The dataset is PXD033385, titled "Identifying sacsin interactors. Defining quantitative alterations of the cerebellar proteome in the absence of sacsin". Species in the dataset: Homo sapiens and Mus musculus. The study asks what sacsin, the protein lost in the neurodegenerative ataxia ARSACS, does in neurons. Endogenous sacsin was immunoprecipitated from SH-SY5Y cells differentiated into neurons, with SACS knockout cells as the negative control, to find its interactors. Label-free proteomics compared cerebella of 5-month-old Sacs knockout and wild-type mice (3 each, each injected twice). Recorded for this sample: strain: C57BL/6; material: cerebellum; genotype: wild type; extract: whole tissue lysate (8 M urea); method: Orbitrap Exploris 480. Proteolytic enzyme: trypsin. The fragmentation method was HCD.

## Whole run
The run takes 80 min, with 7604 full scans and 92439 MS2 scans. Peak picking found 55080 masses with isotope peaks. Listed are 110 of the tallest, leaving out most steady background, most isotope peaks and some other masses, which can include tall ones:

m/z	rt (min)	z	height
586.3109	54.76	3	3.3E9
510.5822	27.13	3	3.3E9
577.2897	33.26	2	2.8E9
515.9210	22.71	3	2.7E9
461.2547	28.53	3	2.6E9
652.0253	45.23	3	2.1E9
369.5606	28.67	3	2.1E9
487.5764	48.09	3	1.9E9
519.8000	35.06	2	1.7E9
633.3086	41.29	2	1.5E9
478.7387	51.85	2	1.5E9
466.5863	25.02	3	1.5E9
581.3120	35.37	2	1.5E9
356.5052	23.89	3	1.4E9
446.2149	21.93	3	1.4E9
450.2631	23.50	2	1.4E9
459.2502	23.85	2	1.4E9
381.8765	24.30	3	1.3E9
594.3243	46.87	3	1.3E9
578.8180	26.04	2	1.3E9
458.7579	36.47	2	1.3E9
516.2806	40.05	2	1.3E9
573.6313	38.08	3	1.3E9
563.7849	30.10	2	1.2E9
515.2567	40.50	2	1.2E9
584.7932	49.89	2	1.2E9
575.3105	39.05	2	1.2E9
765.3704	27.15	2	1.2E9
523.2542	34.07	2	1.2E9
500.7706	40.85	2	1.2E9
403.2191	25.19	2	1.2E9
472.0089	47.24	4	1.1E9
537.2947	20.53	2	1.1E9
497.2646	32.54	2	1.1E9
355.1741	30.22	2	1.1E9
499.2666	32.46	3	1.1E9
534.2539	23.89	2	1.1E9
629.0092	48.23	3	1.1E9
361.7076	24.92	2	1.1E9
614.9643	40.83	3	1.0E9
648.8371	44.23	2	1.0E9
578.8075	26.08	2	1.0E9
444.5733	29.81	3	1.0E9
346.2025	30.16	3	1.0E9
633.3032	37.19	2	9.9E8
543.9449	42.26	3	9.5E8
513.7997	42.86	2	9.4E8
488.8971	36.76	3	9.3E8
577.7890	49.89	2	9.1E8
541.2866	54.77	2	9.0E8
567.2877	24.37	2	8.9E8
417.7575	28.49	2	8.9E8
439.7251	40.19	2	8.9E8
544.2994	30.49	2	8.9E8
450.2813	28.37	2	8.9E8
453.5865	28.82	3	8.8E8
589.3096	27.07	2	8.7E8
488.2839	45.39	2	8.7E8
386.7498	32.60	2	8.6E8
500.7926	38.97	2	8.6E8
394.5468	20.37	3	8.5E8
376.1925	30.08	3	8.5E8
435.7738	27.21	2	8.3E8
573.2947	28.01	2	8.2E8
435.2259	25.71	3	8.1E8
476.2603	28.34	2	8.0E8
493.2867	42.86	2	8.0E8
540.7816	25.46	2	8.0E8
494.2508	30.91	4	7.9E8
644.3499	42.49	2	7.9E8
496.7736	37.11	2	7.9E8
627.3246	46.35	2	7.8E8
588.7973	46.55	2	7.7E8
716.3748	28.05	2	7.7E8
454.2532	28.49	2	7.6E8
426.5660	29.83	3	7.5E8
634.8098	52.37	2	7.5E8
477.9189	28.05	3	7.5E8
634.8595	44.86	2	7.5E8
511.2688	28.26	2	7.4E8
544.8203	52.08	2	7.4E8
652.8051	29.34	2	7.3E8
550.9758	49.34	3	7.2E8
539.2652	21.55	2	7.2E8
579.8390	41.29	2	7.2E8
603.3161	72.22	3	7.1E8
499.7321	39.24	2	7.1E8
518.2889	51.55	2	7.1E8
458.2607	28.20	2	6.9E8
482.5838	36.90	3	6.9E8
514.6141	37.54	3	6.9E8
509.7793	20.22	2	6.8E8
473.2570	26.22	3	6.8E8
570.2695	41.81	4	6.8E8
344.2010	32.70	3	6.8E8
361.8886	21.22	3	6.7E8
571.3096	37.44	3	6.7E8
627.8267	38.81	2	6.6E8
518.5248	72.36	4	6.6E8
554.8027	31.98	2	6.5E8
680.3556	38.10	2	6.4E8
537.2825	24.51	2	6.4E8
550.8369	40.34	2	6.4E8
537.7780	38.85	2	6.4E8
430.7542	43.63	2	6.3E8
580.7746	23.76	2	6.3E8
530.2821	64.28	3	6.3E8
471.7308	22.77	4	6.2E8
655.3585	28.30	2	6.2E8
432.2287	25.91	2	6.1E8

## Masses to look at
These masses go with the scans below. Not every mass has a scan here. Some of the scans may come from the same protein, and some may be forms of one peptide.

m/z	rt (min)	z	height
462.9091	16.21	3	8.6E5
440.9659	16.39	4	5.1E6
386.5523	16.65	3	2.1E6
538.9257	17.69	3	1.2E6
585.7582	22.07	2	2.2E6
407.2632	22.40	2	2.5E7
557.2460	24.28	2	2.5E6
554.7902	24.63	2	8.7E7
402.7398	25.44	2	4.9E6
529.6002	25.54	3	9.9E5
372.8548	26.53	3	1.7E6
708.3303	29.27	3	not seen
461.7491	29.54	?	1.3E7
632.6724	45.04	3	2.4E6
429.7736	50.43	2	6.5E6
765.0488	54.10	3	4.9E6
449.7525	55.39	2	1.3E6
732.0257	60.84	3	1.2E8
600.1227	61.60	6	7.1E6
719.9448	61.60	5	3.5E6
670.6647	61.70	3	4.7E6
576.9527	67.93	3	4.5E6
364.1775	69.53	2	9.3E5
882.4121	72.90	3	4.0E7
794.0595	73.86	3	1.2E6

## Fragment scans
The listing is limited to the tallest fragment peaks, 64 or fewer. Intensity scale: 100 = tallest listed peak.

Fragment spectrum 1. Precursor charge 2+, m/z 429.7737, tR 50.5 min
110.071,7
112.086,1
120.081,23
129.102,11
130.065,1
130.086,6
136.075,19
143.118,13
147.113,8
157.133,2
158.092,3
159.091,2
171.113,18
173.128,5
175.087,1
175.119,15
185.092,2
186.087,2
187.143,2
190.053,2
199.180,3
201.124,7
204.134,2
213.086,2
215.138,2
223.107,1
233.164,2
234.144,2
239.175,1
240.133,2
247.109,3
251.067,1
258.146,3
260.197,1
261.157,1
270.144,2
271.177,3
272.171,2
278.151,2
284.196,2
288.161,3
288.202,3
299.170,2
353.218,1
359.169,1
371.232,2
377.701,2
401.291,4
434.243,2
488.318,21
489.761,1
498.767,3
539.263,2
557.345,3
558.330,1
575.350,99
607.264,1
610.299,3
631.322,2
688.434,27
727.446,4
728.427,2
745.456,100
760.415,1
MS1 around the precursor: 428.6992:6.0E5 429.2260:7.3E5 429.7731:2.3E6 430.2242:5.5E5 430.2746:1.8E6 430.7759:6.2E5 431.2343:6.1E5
Best candidate: LGISSLIR
Probability: 98%
From: Glycogen debranching enzyme (Agl, F8VPN4)
Peak assignments:
175.12  y1 +R
288.20  y2 +I
401.29  y3 +L
488.32  y4 +S
575.35  y5 +S
688.43  y6 +I
745.46  y7 +G
171.11  b2 +LG
284.20  b3 +I
371.23  b4 +S
158.09  y1-NH3
271.18  y2-NH3
557.35  y5-H2O
727.45  y7-H2O
728.43  y7-NH3
353.22  b4-H2O
143.12  a2
173.13  int(IS-CO)
201.12  int(IS)
240.13  int(GIS-H2O)
258.15  int(GIS)
112.09  R-NH3 immonium

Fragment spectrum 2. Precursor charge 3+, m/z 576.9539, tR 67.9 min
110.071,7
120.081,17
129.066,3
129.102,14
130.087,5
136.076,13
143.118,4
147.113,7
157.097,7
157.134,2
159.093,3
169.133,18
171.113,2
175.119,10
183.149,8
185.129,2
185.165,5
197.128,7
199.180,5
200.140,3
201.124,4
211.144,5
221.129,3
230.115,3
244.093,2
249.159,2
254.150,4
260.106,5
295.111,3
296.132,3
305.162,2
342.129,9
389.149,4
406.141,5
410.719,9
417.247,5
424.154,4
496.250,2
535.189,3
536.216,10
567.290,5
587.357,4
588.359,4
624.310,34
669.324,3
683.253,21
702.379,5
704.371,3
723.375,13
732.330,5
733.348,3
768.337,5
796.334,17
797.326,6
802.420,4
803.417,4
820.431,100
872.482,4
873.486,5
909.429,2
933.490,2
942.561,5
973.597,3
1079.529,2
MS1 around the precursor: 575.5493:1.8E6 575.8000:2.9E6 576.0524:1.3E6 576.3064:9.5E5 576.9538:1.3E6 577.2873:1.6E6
Best candidate: MQEFM(+15.99)ILPVGASSFR
Probability: 99%
From: Alpha-enolase (Eno1, P17182)
Peak assignments:
175.12  y1 +R
496.25  y4 +SSF
567.29  y5 +A
624.31  y6 +G
723.38  y7 +V
820.43  y8 +P
410.72  y8++
260.11  b2 +MQ
389.15  b3 +E
536.22  b4 +F
683.25  b5 +M(+15.99)
796.33  b6 +I
909.43  b7 +L
305.16  y2-NH3
802.42  y8-H2O
768.34  a6
129.07  int(GA)
129.10  int(VG-CO)
157.10  int(VG)
169.13  int(PV-CO)
183.15  int(LP-CO)
197.13  int(PV)
211.14  int(LP)
254.15  int(PVG)
295.11  int(FM(+15.99))
406.14  int(EFM(+15.99)-H2O)
424.15  int(EFM(+15.99))
120.08  F immonium

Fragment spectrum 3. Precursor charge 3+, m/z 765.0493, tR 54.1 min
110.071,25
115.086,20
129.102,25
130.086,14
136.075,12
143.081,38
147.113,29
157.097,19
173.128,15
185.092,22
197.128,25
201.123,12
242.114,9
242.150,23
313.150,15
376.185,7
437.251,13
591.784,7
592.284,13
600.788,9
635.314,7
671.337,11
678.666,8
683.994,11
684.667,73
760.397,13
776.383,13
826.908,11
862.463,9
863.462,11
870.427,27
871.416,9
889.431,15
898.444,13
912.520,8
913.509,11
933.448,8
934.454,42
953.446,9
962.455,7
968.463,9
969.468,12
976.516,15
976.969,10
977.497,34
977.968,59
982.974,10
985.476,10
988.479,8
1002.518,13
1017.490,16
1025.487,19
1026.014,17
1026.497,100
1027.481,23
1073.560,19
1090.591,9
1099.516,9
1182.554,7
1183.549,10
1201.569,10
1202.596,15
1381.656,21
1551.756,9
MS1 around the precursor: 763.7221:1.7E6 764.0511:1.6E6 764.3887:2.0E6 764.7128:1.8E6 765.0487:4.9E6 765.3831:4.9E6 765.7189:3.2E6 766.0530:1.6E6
Best candidate: unassigned

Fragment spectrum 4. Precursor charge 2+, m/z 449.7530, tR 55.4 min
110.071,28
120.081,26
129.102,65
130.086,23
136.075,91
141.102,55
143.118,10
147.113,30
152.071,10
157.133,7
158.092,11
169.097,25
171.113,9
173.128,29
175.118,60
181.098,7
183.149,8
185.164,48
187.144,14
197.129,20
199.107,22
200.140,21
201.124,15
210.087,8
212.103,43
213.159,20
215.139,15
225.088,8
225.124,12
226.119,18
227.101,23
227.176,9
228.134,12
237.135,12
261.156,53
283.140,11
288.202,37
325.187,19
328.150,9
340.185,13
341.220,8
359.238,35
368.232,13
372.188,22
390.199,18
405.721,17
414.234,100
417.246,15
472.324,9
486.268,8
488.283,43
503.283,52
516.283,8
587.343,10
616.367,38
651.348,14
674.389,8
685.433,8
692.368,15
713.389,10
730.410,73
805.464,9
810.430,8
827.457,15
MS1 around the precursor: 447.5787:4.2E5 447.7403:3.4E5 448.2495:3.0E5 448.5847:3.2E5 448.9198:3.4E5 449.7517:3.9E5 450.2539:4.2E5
Best candidate: APNILENK
Probability: 99%
From: Alpha-enolase (Eno1, P17182)
Peak assignments:
147.11  y1 +K
261.16  y2 +N
390.20  y3 +E
503.28  y4 +L
616.37  y5 +I
730.41  y6 +N
827.46  y7 +P
414.23  y7++
169.10  b2 +AP
283.14  b3 +N
129.10  y1-H2O
130.09  y1-NH3
372.19  y3-H2O
713.39  y6-NH3
810.43  y7-NH3
405.72  y7-NH3++
141.10  a2
325.19  int(PNI)
341.22  int(NIL)

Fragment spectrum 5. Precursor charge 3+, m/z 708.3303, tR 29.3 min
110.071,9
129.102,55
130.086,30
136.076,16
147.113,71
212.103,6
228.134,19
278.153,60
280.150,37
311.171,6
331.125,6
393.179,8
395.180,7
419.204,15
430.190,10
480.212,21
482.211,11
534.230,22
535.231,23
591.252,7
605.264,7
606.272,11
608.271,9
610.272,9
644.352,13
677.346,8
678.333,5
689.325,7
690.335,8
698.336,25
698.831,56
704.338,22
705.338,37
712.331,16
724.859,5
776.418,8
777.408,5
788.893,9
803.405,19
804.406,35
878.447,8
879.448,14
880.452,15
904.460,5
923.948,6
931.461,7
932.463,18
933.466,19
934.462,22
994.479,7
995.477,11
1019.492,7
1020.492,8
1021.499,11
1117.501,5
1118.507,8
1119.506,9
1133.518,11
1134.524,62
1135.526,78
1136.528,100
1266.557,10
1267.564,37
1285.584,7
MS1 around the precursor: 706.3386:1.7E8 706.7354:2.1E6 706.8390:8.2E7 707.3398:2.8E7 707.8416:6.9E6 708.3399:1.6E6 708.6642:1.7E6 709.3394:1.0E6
Best candidate: not identified

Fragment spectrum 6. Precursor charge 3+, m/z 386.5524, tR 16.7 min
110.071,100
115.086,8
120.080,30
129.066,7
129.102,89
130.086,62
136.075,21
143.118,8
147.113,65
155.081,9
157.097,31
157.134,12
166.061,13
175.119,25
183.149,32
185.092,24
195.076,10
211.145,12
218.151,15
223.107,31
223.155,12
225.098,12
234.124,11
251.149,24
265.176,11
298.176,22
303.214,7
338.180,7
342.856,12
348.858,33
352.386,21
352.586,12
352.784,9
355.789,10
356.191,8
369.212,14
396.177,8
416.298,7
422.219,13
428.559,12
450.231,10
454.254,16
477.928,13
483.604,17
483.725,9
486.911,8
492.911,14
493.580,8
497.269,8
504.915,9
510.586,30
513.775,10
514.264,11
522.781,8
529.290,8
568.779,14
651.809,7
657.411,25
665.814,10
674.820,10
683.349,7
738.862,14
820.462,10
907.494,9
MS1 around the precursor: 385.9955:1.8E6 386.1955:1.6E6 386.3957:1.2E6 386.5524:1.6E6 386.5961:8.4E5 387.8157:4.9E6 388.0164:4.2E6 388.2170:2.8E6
Best candidate: LHSYAT(-18.01)SIRK
Probability: 55%
Next best: LHSYATS(-18.01)IRK (prob. 30%)
From: Isocitrate dehydrogenase [NAD] subunit gamma 1, mitochondrial (Idh3g, P70404)
Peak assignments, taking the likeliest candidate:
147.11  y1 +K
303.21  y2 +R
416.30  y3 +I
657.41  y6 +AT(-18.01)S
820.46  y7 +Y
907.49  y8 +S
454.25  y8++
522.78  y9++ +H
348.86  y9+++
251.15  b2 +LH
338.18  b3 +S
129.10  y1-H2O
130.09  y1-NH3
513.78  y9-H2O++
514.26  y9-NH3++
497.27  b9-H2O++
223.16  a2
110.07  H immonium
136.08  Y immonium

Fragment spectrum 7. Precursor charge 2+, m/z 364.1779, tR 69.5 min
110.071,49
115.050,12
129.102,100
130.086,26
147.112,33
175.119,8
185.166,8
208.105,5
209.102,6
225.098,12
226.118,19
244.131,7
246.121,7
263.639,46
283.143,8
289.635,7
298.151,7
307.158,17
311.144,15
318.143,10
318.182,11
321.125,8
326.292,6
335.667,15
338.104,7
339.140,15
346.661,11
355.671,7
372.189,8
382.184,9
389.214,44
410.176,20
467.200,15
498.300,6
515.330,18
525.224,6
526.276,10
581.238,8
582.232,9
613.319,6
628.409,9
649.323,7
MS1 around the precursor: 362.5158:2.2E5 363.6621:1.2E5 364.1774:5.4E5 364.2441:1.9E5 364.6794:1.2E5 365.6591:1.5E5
Best candidate: GGSHAGNK
Probability: 99%
From: Alpha-enolase (Eno1, P17182) (or a close relative)
Peak assignments:
147.11  y1 +K
318.18  y3 +GN
389.21  y4 +A
526.28  y5 +H
263.64  y5++
307.16  y6++ +S
335.67  y7++ +G
115.05  b2 +GG
339.14  b4 +SH
410.18  b5 +A
467.20  b6 +G
581.24  b7 +N
129.10  y1-H2O
130.09  y1-NH3
244.13  y2-NH3
372.19  y4-NH3
298.15  y6-H2O++
321.13  b4-H2O
225.10  b6-H2O++
311.14  a4
382.18  a5
355.67  prec-NH3++
209.10  int(HA)
110.07  H immonium

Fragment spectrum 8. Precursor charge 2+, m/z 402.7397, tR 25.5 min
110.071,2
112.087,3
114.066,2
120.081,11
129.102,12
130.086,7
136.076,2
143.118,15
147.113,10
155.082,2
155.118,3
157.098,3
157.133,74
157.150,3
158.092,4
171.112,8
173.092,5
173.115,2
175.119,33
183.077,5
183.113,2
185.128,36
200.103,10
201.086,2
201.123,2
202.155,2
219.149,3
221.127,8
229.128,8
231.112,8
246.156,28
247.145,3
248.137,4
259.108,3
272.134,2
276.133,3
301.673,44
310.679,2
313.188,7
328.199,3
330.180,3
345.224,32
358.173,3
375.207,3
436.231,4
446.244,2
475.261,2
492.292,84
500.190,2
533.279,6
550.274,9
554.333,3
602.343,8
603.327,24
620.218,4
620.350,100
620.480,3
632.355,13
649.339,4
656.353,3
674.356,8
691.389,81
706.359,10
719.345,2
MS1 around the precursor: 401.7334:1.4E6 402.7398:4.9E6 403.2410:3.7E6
Best candidate: LAQFVAR
Probability: 99%
From: Calcium homeostasis endoplasmic reticulum protein (Cherp, Q8CGZ0)
Peak assignments:
175.12  y1 +R
246.16  y2 +A
345.22  y3 +V
492.29  y4 +F
620.35  y5 +Q
310.68  y5++
691.39  y6 +A
185.13  b2 +LA
313.19  b3 +Q
158.09  y1-NH3
229.13  y2-NH3
328.20  y3-NH3
475.26  y4-NH3
603.33  y5-NH3
674.36  y6-NH3
157.13  a2
143.12  int(VA-CO)
171.11  int(VA)
200.10  int(AQ)
219.15  int(FV-CO)
247.15  int(FV)
248.14  int(QF-CO)
276.13  int(QF)
112.09  R-NH3 immonium
120.08  F immonium
Probable second peptide in the scan: VGVNGFGR (2+, m/z 403.22): b2 157.10, y4 436.23, y5 550.27, y6 649.34, y7 706.36

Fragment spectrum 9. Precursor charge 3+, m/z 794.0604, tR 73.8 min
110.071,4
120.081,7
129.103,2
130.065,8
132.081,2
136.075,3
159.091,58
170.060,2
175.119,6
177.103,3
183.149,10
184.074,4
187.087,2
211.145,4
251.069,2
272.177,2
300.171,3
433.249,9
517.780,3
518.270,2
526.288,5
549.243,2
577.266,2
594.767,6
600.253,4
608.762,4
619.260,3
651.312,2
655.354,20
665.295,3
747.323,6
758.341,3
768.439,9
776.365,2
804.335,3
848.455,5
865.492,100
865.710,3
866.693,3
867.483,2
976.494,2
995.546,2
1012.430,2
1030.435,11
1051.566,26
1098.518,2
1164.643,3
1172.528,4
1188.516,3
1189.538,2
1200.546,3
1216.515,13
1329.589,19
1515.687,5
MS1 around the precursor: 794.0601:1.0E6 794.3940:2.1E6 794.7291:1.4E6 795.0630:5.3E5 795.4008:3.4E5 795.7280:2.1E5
Best candidate: GFNYHQGPEWLWPIGYFLR
Probability: 99%
From: Glycogen debranching enzyme (Agl, F8VPN4)
Peak assignments:
175.12  y1 +R
655.35  y5
768.44  y6 +I
865.49  y7 +P
433.25  y7++
1051.57  y8 +W
526.29  y8++
1164.64  y9 +L
619.26  b5
747.32  b6 +Q
804.34  b7 +G
1030.44  b9 +PE
1216.52  b10 +W
608.76  b10++
1329.59  b11 +L
665.30  b11++
1515.69  b12 +W
758.34  b12++
848.46  y7-NH3
517.78  y8-NH3++
187.09  b2-H2O
1012.43  b9-H2O
600.25  b10-NH3++
177.10  a2
1188.52  a10
183.15  int(PI-CO)
211.15  int(PI)
272.18  int(WL-CO)
300.17  int(WL)
110.07  H immonium
120.08  F immonium
136.08  Y immonium
159.09  W immonium

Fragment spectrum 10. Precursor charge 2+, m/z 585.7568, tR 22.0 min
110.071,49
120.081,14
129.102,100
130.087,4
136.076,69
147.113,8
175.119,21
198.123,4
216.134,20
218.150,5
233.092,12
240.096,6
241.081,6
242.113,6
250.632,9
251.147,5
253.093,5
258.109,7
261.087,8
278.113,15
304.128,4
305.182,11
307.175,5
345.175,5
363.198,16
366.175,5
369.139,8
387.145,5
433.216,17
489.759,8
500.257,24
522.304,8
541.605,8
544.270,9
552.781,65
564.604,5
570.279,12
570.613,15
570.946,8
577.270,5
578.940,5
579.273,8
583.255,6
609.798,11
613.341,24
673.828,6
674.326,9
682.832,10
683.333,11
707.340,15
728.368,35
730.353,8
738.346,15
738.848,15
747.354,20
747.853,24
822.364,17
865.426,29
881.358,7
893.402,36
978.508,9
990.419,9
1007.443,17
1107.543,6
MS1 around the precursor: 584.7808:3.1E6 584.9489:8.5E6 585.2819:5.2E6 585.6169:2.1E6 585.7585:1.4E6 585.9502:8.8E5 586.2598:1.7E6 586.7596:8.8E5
Best candidate: YNADC(+57.02)ELSAK
Probability: 99%
From: Metaxin (Mtx3, D3YTP3)
Peak assignments:
147.11  y1 +K
218.15  y2 +A
305.18  y3 +S
707.34  y6 +C(+57.02)EL
822.36  y7 +D
893.40  y8 +A
1007.44  y9 +N
278.11  b2 +YN
129.10  y1-H2O
130.09  y1-NH3
990.42  y9-NH3
261.09  b2-NH3
136.08  Y immonium

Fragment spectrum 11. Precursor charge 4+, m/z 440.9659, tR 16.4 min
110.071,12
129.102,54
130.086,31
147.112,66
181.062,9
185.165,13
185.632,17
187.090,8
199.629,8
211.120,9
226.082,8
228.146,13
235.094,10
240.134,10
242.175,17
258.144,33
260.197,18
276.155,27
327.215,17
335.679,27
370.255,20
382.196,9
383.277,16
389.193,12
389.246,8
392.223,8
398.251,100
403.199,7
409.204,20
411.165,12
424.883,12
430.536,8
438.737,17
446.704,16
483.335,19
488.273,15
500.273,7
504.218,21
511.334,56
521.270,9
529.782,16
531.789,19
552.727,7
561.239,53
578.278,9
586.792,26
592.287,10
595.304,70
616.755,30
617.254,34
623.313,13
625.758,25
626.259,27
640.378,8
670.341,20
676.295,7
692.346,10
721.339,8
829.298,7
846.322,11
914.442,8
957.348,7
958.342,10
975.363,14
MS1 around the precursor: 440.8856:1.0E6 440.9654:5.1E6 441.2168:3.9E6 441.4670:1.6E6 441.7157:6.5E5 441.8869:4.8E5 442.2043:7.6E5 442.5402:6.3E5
Best candidate: ARVALENDDRSEEEK
Probability: 99%
From: Ataxin-2 (Atxn2, O70305)
Peak assignments:
147.11  y1 +K
276.16  y2 +E
389.19  y6++
446.70  y7++ +D
504.22  y8++ +D
561.24  y9++ +N
625.76  y10++ +E
228.15  b2 +AR
327.22  b3 +V
398.25  b4 +A
199.63  b4++
511.33  b5 +L
640.38  b6 +E
129.10  y1-H2O
130.09  y1-NH3
258.14  y2-H2O
552.73  y9-NH3++
616.76  y10-H2O++
211.12  b2-NH3
370.26  a4
617.25  y10-H2O++ 13C
626.26  y10++ 13C

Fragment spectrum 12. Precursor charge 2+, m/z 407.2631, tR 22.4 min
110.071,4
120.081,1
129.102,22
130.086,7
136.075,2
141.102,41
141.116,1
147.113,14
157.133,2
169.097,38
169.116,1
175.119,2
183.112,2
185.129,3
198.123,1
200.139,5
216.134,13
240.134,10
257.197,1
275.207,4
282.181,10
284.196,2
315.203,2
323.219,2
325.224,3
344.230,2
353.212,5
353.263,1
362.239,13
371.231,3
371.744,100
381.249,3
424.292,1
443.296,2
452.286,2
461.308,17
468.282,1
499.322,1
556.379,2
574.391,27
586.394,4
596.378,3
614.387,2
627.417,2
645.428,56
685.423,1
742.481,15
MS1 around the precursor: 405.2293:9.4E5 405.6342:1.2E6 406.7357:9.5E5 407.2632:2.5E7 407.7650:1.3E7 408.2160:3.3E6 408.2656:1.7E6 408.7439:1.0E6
Best candidate: APALVSKK
Probability: 99%
From: Alpha-enolase (Eno1, P17182)
Peak assignments:
147.11  y1 +K
275.21  y2 +K
362.24  y3 +S
461.31  y4 +V
574.39  y5 +L
645.43  y6 +A
323.22  y6++
742.48  y7 +P
371.74  y7++
169.10  b2 +AP
240.13  b3 +A
452.29  b5 +LV
129.10  y1-H2O
130.09  y1-NH3
257.20  y2-H2O
344.23  y3-H2O
443.30  y4-H2O
556.38  y5-H2O
627.42  y6-H2O
141.10  a2
424.29  a5
157.13  int(AL-CO)
185.13  int(AL)
198.12  int(SK-H2O)
216.13  int(SK)
282.18  int(PAL)
284.20  int(ALV)
315.20  int(VSK)
371.23  int(ALVS)
381.25  int(PALV)
468.28  int(PALVS)
596.38  int(PALVSK)

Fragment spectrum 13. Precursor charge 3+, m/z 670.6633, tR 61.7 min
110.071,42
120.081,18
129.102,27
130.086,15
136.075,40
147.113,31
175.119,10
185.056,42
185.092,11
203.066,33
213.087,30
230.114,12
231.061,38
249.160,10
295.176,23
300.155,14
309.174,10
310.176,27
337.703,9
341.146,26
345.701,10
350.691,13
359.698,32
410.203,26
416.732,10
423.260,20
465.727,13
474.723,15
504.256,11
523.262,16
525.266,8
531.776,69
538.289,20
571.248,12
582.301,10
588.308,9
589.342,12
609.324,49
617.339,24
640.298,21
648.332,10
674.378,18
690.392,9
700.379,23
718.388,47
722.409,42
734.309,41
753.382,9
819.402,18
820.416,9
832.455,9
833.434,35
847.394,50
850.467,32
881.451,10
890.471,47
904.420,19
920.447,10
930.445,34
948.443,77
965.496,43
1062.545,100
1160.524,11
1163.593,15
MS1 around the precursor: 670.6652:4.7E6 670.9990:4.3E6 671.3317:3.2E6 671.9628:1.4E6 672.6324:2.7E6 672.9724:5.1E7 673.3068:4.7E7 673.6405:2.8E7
Best candidate: DDPSRYITPDQLADLYK
Probability: 99%
From: Alpha-enolase (Eno1, P17182)
Peak assignments:
147.11  y1 +K
310.18  y2 +Y
423.26  y3 +L
538.29  y4 +D
609.32  y5 +A
722.41  y6 +L
850.47  y7 +Q
965.50  y8 +D
1062.55  y9 +P
531.78  y9++
1163.59  y10 +T
582.30  y10++
890.47  y15++
231.06  b2 +DD
571.25  b5 +PSR
734.31  b6 +Y
847.39  b7 +I
948.44  b8 +T
474.72  b8++
1160.52  b10 +PD
129.10  y1-H2O
130.09  y1-NH3
832.46  y7-H2O
833.43  y7-NH3
416.73  y7-H2O++
523.26  y9-NH3++
203.07  a2
819.40  a7
920.45  a8
185.09  int(PS)
213.09  int(DP)
300.16  int(LAD)
341.15  int(PDQ)
504.26  int(PSRY)
525.27  int(PDQLA)
617.34  int(PSRYI)
640.30  int(PDQLAD)
718.39  int(PSRYIT)
136.08  Y immonium

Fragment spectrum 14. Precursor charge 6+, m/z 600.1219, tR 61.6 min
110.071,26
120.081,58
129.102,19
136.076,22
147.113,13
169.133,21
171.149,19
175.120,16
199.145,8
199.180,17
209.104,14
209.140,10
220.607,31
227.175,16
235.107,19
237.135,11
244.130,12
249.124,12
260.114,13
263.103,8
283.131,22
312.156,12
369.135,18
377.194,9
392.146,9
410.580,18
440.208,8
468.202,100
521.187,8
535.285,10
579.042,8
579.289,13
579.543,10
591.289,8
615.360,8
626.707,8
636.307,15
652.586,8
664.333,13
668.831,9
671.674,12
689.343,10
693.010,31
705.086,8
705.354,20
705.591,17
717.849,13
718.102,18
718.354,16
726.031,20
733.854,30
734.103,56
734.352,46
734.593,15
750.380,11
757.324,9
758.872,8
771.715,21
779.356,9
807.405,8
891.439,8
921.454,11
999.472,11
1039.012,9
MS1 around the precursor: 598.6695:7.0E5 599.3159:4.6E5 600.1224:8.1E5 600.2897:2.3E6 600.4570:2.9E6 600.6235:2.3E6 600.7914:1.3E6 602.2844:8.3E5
Best candidate: HAC(+57.02)VPVDFEEVHVSSNADEEDIRNAIM(+15.99)AIRR
Probability: 90%
From: Isocitrate dehydrogenase [NAD] subunit gamma 1, mitochondrial (Idh3g, P70404)
Peak assignments:
175.12  y1 +R
615.36  y10++
410.58  y10+++
1039.01  y18++
693.01  y18+++
726.03  y19+++ +V
771.72  y20+++ +H
209.10  b2 +HA
369.14  b3 +C(+57.02)
468.20  b4 +V
283.13  b5++ +P
664.33  b6 +V
779.36  b7 +D
440.21  a4
312.16  int(PVD)
392.15  int(DFE)
521.19  int(DFEE)
110.07  H immonium
120.08  F immonium

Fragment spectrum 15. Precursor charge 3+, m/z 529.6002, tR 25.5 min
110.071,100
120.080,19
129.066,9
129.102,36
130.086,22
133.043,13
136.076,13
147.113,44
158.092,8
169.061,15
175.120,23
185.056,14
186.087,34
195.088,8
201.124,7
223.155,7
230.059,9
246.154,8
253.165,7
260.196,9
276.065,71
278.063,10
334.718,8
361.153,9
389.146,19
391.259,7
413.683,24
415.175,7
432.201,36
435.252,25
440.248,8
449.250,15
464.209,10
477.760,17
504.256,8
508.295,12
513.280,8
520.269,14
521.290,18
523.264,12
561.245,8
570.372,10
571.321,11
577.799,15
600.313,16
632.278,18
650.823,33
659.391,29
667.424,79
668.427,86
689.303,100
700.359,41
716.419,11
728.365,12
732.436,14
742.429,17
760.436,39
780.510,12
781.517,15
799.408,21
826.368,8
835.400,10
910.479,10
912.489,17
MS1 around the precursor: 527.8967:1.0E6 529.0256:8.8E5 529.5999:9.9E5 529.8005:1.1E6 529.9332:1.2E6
Best candidate: IRIFETHGAEPC(+57.02)R via the M+1 peak
Probability: 99%
From: Erythrocyte membrane protein band 4.1 like 1 (Epb41l1, E9PV14)
Peak assignments:
175.12  y1 +R
432.20  y3 +PC(+57.02)
561.25  y4 +E
632.28  y5 +A
689.30  y6 +G
826.37  y7 +H
413.68  y7++
464.21  y8++ +T
659.39  b5
760.44  b6 +T
449.25  b7++ +H
477.76  b8++ +G
513.28  b9++ +A
577.80  b10++ +E
158.09  y1-NH3
415.18  y3-NH3
253.17  b2-NH3
742.43  b6-H2O
440.25  b7-H2O++
732.44  a6
523.26  prec-H2O+++
110.07  H immonium
120.08  F immonium
133.04  C(cam) immonium

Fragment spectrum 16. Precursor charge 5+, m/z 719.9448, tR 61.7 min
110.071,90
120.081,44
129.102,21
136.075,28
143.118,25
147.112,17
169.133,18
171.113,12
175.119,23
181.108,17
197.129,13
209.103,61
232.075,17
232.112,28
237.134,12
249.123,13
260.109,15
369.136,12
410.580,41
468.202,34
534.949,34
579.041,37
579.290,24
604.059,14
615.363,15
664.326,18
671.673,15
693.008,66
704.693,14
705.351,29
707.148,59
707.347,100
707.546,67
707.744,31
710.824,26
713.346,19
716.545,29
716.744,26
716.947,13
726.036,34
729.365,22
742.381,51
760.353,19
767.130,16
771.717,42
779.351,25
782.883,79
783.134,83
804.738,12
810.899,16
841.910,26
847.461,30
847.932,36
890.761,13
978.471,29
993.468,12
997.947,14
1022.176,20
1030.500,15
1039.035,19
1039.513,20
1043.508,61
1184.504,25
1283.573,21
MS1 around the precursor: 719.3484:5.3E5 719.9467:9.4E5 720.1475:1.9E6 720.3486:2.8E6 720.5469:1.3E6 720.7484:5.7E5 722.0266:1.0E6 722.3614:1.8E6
The same neutral mass as scan 14, in a different charge state and at about the same time. Shared peaks include that scan's b6, b7, y1, y10++, y10+++, y18+++, y19+++ and y20+++.
Best candidate: HAC(+57.02)VPVDFEEVHVSSNADEEDIRNAIM(+15.99)AIRR
Probability: 90%
From: Isocitrate dehydrogenase [NAD] subunit gamma 1, mitochondrial (Idh3g, P70404)
Peak assignments:
175.12  y1 +R
615.36  y10++
410.58  y10+++
534.95  y13+++ +EED
693.01  y18+++
726.04  y19+++ +V
771.72  y20+++ +H
804.74  y21+++ +V
890.76  y23+++ +EE
1043.51  y27+++
209.10  b2 +HA
369.14  b3 +C(+57.02)
468.20  b4 +V
664.33  b6 +PV
779.35  b7 +D
1184.50  b10 +FEE
1283.57  b11 +V
710.82  b12++ +H
760.35  b13++ +V
1030.50  y18-NH3++
181.11  a2
707.15  prec-CH4SO^5
716.55  prec-NH3^5
169.13  int(VP-CO)
197.13  int(VP)
232.08  int(AC(+57.02))
237.13  int(VH)
110.07  H immonium
120.08  F immonium
707.35  prec-CH4SO^5 13C
707.55  prec-CH4SO^5 13C2
707.74  prec-CH4SO^5 13C3
716.74  prec-NH3^5 13C
716.95  prec-NH3^5 13C2

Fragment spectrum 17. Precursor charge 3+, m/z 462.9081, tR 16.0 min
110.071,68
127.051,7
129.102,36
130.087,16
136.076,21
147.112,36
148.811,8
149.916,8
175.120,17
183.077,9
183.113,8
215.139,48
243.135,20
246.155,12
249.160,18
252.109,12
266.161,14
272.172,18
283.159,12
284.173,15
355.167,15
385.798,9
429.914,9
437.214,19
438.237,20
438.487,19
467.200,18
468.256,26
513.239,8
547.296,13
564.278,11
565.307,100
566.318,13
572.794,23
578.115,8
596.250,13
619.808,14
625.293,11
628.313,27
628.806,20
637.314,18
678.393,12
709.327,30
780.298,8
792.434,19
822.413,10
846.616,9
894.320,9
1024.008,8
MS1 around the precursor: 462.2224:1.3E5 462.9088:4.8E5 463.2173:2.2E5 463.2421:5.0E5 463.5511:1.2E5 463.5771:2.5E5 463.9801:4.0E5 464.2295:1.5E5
Best candidate: IETNHNLPPSHK
Probability: 99%
From: Isocitrate dehydrogenase [NAD] subunit gamma 1, mitochondrial (Idh3g, P70404)
Peak assignments:
147.11  y1 +K
284.17  y2 +H
468.26  y4 +PS
565.31  y5 +P
283.16  y5++
678.39  y6 +L
792.43  y7 +N
572.79  y10++ +TNH
637.31  y11++ +E
243.14  b2 +IE
709.33  b6
355.17  b6++
822.41  b7 +L
129.10  y1-H2O
130.09  y1-NH3
266.16  y2-H2O
547.30  y5-H2O
564.28  y10-NH3++
628.31  y11-H2O++
628.81  y11-NH3++
215.14  a2
252.11  int(NH)
467.20  int(TNHN)
110.07  H immonium

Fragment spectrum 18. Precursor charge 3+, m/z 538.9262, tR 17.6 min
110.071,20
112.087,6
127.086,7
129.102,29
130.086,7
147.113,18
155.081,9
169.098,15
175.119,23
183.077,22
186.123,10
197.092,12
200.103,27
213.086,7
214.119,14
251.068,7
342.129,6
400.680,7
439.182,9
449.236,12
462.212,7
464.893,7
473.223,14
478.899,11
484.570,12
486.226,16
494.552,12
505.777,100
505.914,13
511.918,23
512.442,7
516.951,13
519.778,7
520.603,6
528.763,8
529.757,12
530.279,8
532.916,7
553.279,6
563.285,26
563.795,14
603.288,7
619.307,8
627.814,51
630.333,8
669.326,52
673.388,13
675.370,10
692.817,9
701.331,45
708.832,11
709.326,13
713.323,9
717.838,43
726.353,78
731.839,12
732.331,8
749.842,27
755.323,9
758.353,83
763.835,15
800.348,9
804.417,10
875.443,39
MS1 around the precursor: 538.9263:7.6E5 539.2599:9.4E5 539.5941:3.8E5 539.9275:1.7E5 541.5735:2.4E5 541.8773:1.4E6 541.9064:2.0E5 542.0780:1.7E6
Best candidate: VNM(+15.99)EDLREQTHAR
Probability: 99%
From: Septin-6 (Septin6, Q9R1T4)
Peak assignments:
175.12  y1 +R
449.24  y7++
505.78  y8++ +L
627.81  y10++ +ED
701.33  y11++ +M(+15.99)
758.35  y12++ +N
214.12  b2 +VN
692.82  y11-NH3++
726.35  y12-CH4SO++
749.84  y12-NH3++
197.09  b2-NH3
186.12  a2
110.07  H immonium
112.09  R-NH3 immonium

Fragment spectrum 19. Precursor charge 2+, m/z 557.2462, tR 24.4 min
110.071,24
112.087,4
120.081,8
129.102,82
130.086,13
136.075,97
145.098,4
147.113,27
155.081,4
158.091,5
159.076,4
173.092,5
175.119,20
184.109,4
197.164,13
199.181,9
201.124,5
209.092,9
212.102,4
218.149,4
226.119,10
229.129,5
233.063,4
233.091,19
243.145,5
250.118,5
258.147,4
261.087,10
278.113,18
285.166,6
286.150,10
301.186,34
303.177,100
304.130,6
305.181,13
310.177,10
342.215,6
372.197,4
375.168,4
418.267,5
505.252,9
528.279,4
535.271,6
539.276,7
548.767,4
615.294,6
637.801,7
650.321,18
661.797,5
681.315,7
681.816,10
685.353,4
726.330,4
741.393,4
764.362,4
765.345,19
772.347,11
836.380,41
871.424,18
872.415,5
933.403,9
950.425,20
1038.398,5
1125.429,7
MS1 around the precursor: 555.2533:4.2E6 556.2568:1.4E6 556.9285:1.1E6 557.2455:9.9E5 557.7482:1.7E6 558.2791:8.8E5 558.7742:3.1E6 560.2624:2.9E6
Compared with scan 10, this peptide measures about 57.02 Da lighter. Recurring here: that scan's b2, y1, y2 and y3. Moved by the same mass: that scan's y6 to 650.32, y7 to 765.35, y8 to 836.38, y9 to 950.43.
Best candidate: YNADCELSAK
Probability: 99%
From: Metaxin (Mtx3, D3YTP3)
Peak assignments:
147.11  y1 +K
218.15  y2 +A
305.18  y3 +S
418.27  y4 +L
650.32  y6 +CE
765.35  y7 +D
836.38  y8 +A
950.43  y9 +N
278.11  b2 +YN
129.10  y1-H2O
130.09  y1-NH3
201.12  y2-NH3
933.40  y9-NH3
261.09  b2-NH3
250.12  a2
136.08  Y immonium

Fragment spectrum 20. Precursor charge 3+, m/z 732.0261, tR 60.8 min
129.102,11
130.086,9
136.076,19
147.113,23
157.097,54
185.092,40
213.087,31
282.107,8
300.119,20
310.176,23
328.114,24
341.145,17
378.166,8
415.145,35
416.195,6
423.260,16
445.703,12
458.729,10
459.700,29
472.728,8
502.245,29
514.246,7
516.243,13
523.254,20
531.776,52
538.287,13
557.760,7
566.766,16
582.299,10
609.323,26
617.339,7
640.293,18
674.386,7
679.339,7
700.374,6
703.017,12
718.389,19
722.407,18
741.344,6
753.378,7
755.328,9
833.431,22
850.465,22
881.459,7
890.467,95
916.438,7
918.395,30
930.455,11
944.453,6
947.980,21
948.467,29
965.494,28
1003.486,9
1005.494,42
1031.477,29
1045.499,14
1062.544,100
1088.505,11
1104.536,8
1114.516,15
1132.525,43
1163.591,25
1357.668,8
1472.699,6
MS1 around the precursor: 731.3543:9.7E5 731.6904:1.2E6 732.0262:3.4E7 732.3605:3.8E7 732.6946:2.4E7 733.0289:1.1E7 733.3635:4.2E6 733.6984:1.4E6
Against scan 13, the neutral mass is about 184.09 Da heavier. Shared peaks include that scan's y6, y7, y8, y9, y9++, y10, y10++ and y15++. Moved by the same mass: scan 13's b2 to 415.15 (b4 here), b5 to 755.33 (b7 here), b6 to 918.40 (b8 here), b7 to 1031.48 (b9 here), b8 to 1132.53 (b10 here).
Best candidate: SPDDPSRYITPDQLADLYK
Probability: 99%
From: Alpha-enolase (Eno1, P17182)
Peak assignments:
147.11  y1 +K
310.18  y2 +Y
423.26  y3 +L
538.29  y4 +D
609.32  y5 +A
722.41  y6 +L
850.47  y7 +Q
965.49  y8 +D
1062.54  y9 +P
531.78  y9++
1163.59  y10 +T
582.30  y10++
890.47  y15++
947.98  y16++ +D
1005.49  y17++ +D
703.02  y18+++ +P
185.09  b2 +SP
300.12  b3 +D
415.15  b4 +D
755.33  b7 +PSR
378.17  b7++
918.40  b8 +Y
459.70  b8++
1031.48  b9 +I
516.24  b9++
1132.53  b10 +T
566.77  b10++
129.10  y1-H2O
130.09  y1-NH3
833.43  y7-NH3
948.47  y8-NH3
881.46  y15-H2O++
282.11  b3-H2O
1114.52  b10-H2O
557.76  b10-H2O++
157.10  a2
1003.49  a9
1104.54  a10
213.09  int(PD)
328.11  int(PDD)
341.15  int(PDQ)
617.34  int(PSRYI)
640.29  int(PDQLAD)
718.39  int(PSRYIT)
136.08  Y immonium

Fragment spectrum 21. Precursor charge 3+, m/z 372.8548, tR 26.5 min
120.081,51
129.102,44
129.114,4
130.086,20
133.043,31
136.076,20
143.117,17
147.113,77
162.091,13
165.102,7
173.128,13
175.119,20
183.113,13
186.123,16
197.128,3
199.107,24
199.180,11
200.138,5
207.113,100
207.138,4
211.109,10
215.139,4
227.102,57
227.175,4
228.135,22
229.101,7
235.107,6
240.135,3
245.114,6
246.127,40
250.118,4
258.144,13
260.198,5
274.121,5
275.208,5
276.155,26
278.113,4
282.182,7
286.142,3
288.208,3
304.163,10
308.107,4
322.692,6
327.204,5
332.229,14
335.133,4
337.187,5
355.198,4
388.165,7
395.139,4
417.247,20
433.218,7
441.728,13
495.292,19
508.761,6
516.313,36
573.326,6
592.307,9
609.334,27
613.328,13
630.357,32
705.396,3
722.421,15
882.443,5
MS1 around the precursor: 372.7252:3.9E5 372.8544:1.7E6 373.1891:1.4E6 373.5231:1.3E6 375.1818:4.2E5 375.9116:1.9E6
Best candidate: SFC(+57.02)LNYGKK
Probability: 99%
From: Erythrocyte membrane protein band 4.1 like 1 (Epb41l1, E9PV14)
Peak assignments:
147.11  y1 +K
275.21  y2 +K
332.23  y3 +G
495.29  y4 +Y
609.33  y5 +N
722.42  y6 +L
882.44  y7 +C(+57.02)
441.73  y7++
235.11  b2 +SF
395.14  b3 +C(+57.02)
129.10  y1-H2O
130.09  y1-NH3
592.31  y5-NH3
705.40  y6-NH3
433.22  y7-NH3++
207.11  a2
335.13  int(NYG)
388.17  int(C(+57.02)LN)
120.08  F immonium
133.04  C(cam) immonium
136.08  Y immonium

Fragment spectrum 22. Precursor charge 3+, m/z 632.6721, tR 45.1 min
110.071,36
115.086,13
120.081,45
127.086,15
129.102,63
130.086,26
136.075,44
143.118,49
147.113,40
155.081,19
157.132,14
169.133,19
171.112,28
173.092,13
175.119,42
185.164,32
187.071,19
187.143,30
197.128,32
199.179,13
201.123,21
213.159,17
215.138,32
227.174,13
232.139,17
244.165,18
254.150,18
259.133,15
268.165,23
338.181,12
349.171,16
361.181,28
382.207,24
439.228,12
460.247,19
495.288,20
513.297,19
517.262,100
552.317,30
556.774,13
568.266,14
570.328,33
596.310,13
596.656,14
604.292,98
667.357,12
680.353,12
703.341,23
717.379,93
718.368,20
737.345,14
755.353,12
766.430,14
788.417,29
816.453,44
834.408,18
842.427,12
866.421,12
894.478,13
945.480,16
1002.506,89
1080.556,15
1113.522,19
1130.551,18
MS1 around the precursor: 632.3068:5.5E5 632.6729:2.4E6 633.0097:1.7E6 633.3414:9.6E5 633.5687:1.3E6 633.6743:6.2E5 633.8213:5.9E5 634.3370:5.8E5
Best candidate: LTAAGVGPVQGEVLSPASDK
Probability: 99%
From: Erythrocyte membrane protein band 4.1 like 1 (Epb41l1, E9PV14)
Peak assignments:
147.11  y1 +K
349.17  y3 +SD
517.26  y5 +PA
259.13  y5++
604.29  y6 +S
717.38  y7 +L
816.45  y8 +V
945.48  y9 +E
1002.51  y10 +G
1130.55  y11 +Q
215.14  b2 +LT
513.30  b6
570.33  b7 +G
1080.56  b12
129.10  y1-H2O
130.09  y1-NH3
1113.52  y11-NH3
556.77  y11-H2O++
197.13  b2-H2O
268.17  b3-H2O
495.29  b6-H2O
552.32  b7-H2O
187.14  a2
127.09  int(GP-CO)
155.08  int(GP)
173.09  int(TA)
185.16  int(VL-CO)
187.07  int(GE)
201.12  int(LS)
213.16  int(VL)
254.15  int(VGP)
382.21  int(GPVQ)

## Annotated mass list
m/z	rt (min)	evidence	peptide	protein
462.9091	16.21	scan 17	IETNHNLPPSHK	Idh3g
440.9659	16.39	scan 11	ARVALENDDRSEEEK	Atxn2
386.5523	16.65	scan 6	LHSYAT(-18.01)SIRK (site uncertain)	Idh3g
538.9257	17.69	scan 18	VNM(+15.99)EDLREQTHAR	Septin6
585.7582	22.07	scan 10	YNADC(+57.02)ELSAK	Mtx3
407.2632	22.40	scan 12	APALVSKK	Eno1
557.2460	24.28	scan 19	YNADCELSAK	Mtx3
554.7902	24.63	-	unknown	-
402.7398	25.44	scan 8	LAQFVAR	Cherp
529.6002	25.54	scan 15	IRIFETHGAEPC(+57.02)R via the M+1 peak	Epb41l1
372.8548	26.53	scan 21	SFC(+57.02)LNYGKK	Epb41l1
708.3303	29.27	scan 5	unknown	-
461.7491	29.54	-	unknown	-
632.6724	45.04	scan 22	LTAAGVGPVQGEVLSPASDK	Epb41l1
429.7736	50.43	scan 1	LGISSLIR	Agl
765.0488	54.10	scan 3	unknown	-
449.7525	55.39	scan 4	APNILENK	Eno1
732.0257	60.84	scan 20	SPDDPSRYITPDQLADLYK	Eno1
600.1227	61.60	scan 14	HAC(+57.02)VPVDFEEVHVSSNADEEDIRNAIM(+15.99)AIRR	Idh3g
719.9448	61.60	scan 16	HAC(+57.02)VPVDFEEVHVSSNADEEDIRNAIM(+15.99)AIRR	Idh3g
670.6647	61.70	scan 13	DDPSRYITPDQLADLYK	Eno1
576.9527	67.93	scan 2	MQEFM(+15.99)ILPVGASSFR	Eno1
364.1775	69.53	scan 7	GGSHAGNK	Eno1 (or a close relative)
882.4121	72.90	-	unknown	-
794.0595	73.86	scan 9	GFNYHQGPEWLWPIGYFLR	Agl

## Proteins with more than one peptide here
- Scans 1 and 9: 2 peptides of Glycogen debranching enzyme (Agl, F8VPN4). These scans cover residues 571-578 and 1442-1460 of its 1532 residues.
- Scans 2, 4, 7, 12, 13 and 20: 6 peptides of Alpha-enolase (Eno1, P17182). These scans cover residues 74-81, 155-162, 165-179, 214-221 and 263-281 of its 434 residues. 1 of the peptides could also come from a close relative.
- Scans 6, 14, 16 and 17: 3 peptides of Isocitrate dehydrogenase [NAD] subunit gamma 1, mitochondrial (Idh3g, P70404). These scans cover residues 79-109, 118-129 and 341-350 of its 393 residues.
- Scans 15, 21 and 22: 3 peptides of Erythrocyte membrane protein band 4.1 like 1 (Epb41l1, E9PV14). These scans cover residues 699-718, 749-757 and 1090-1102 of its 1556 residues.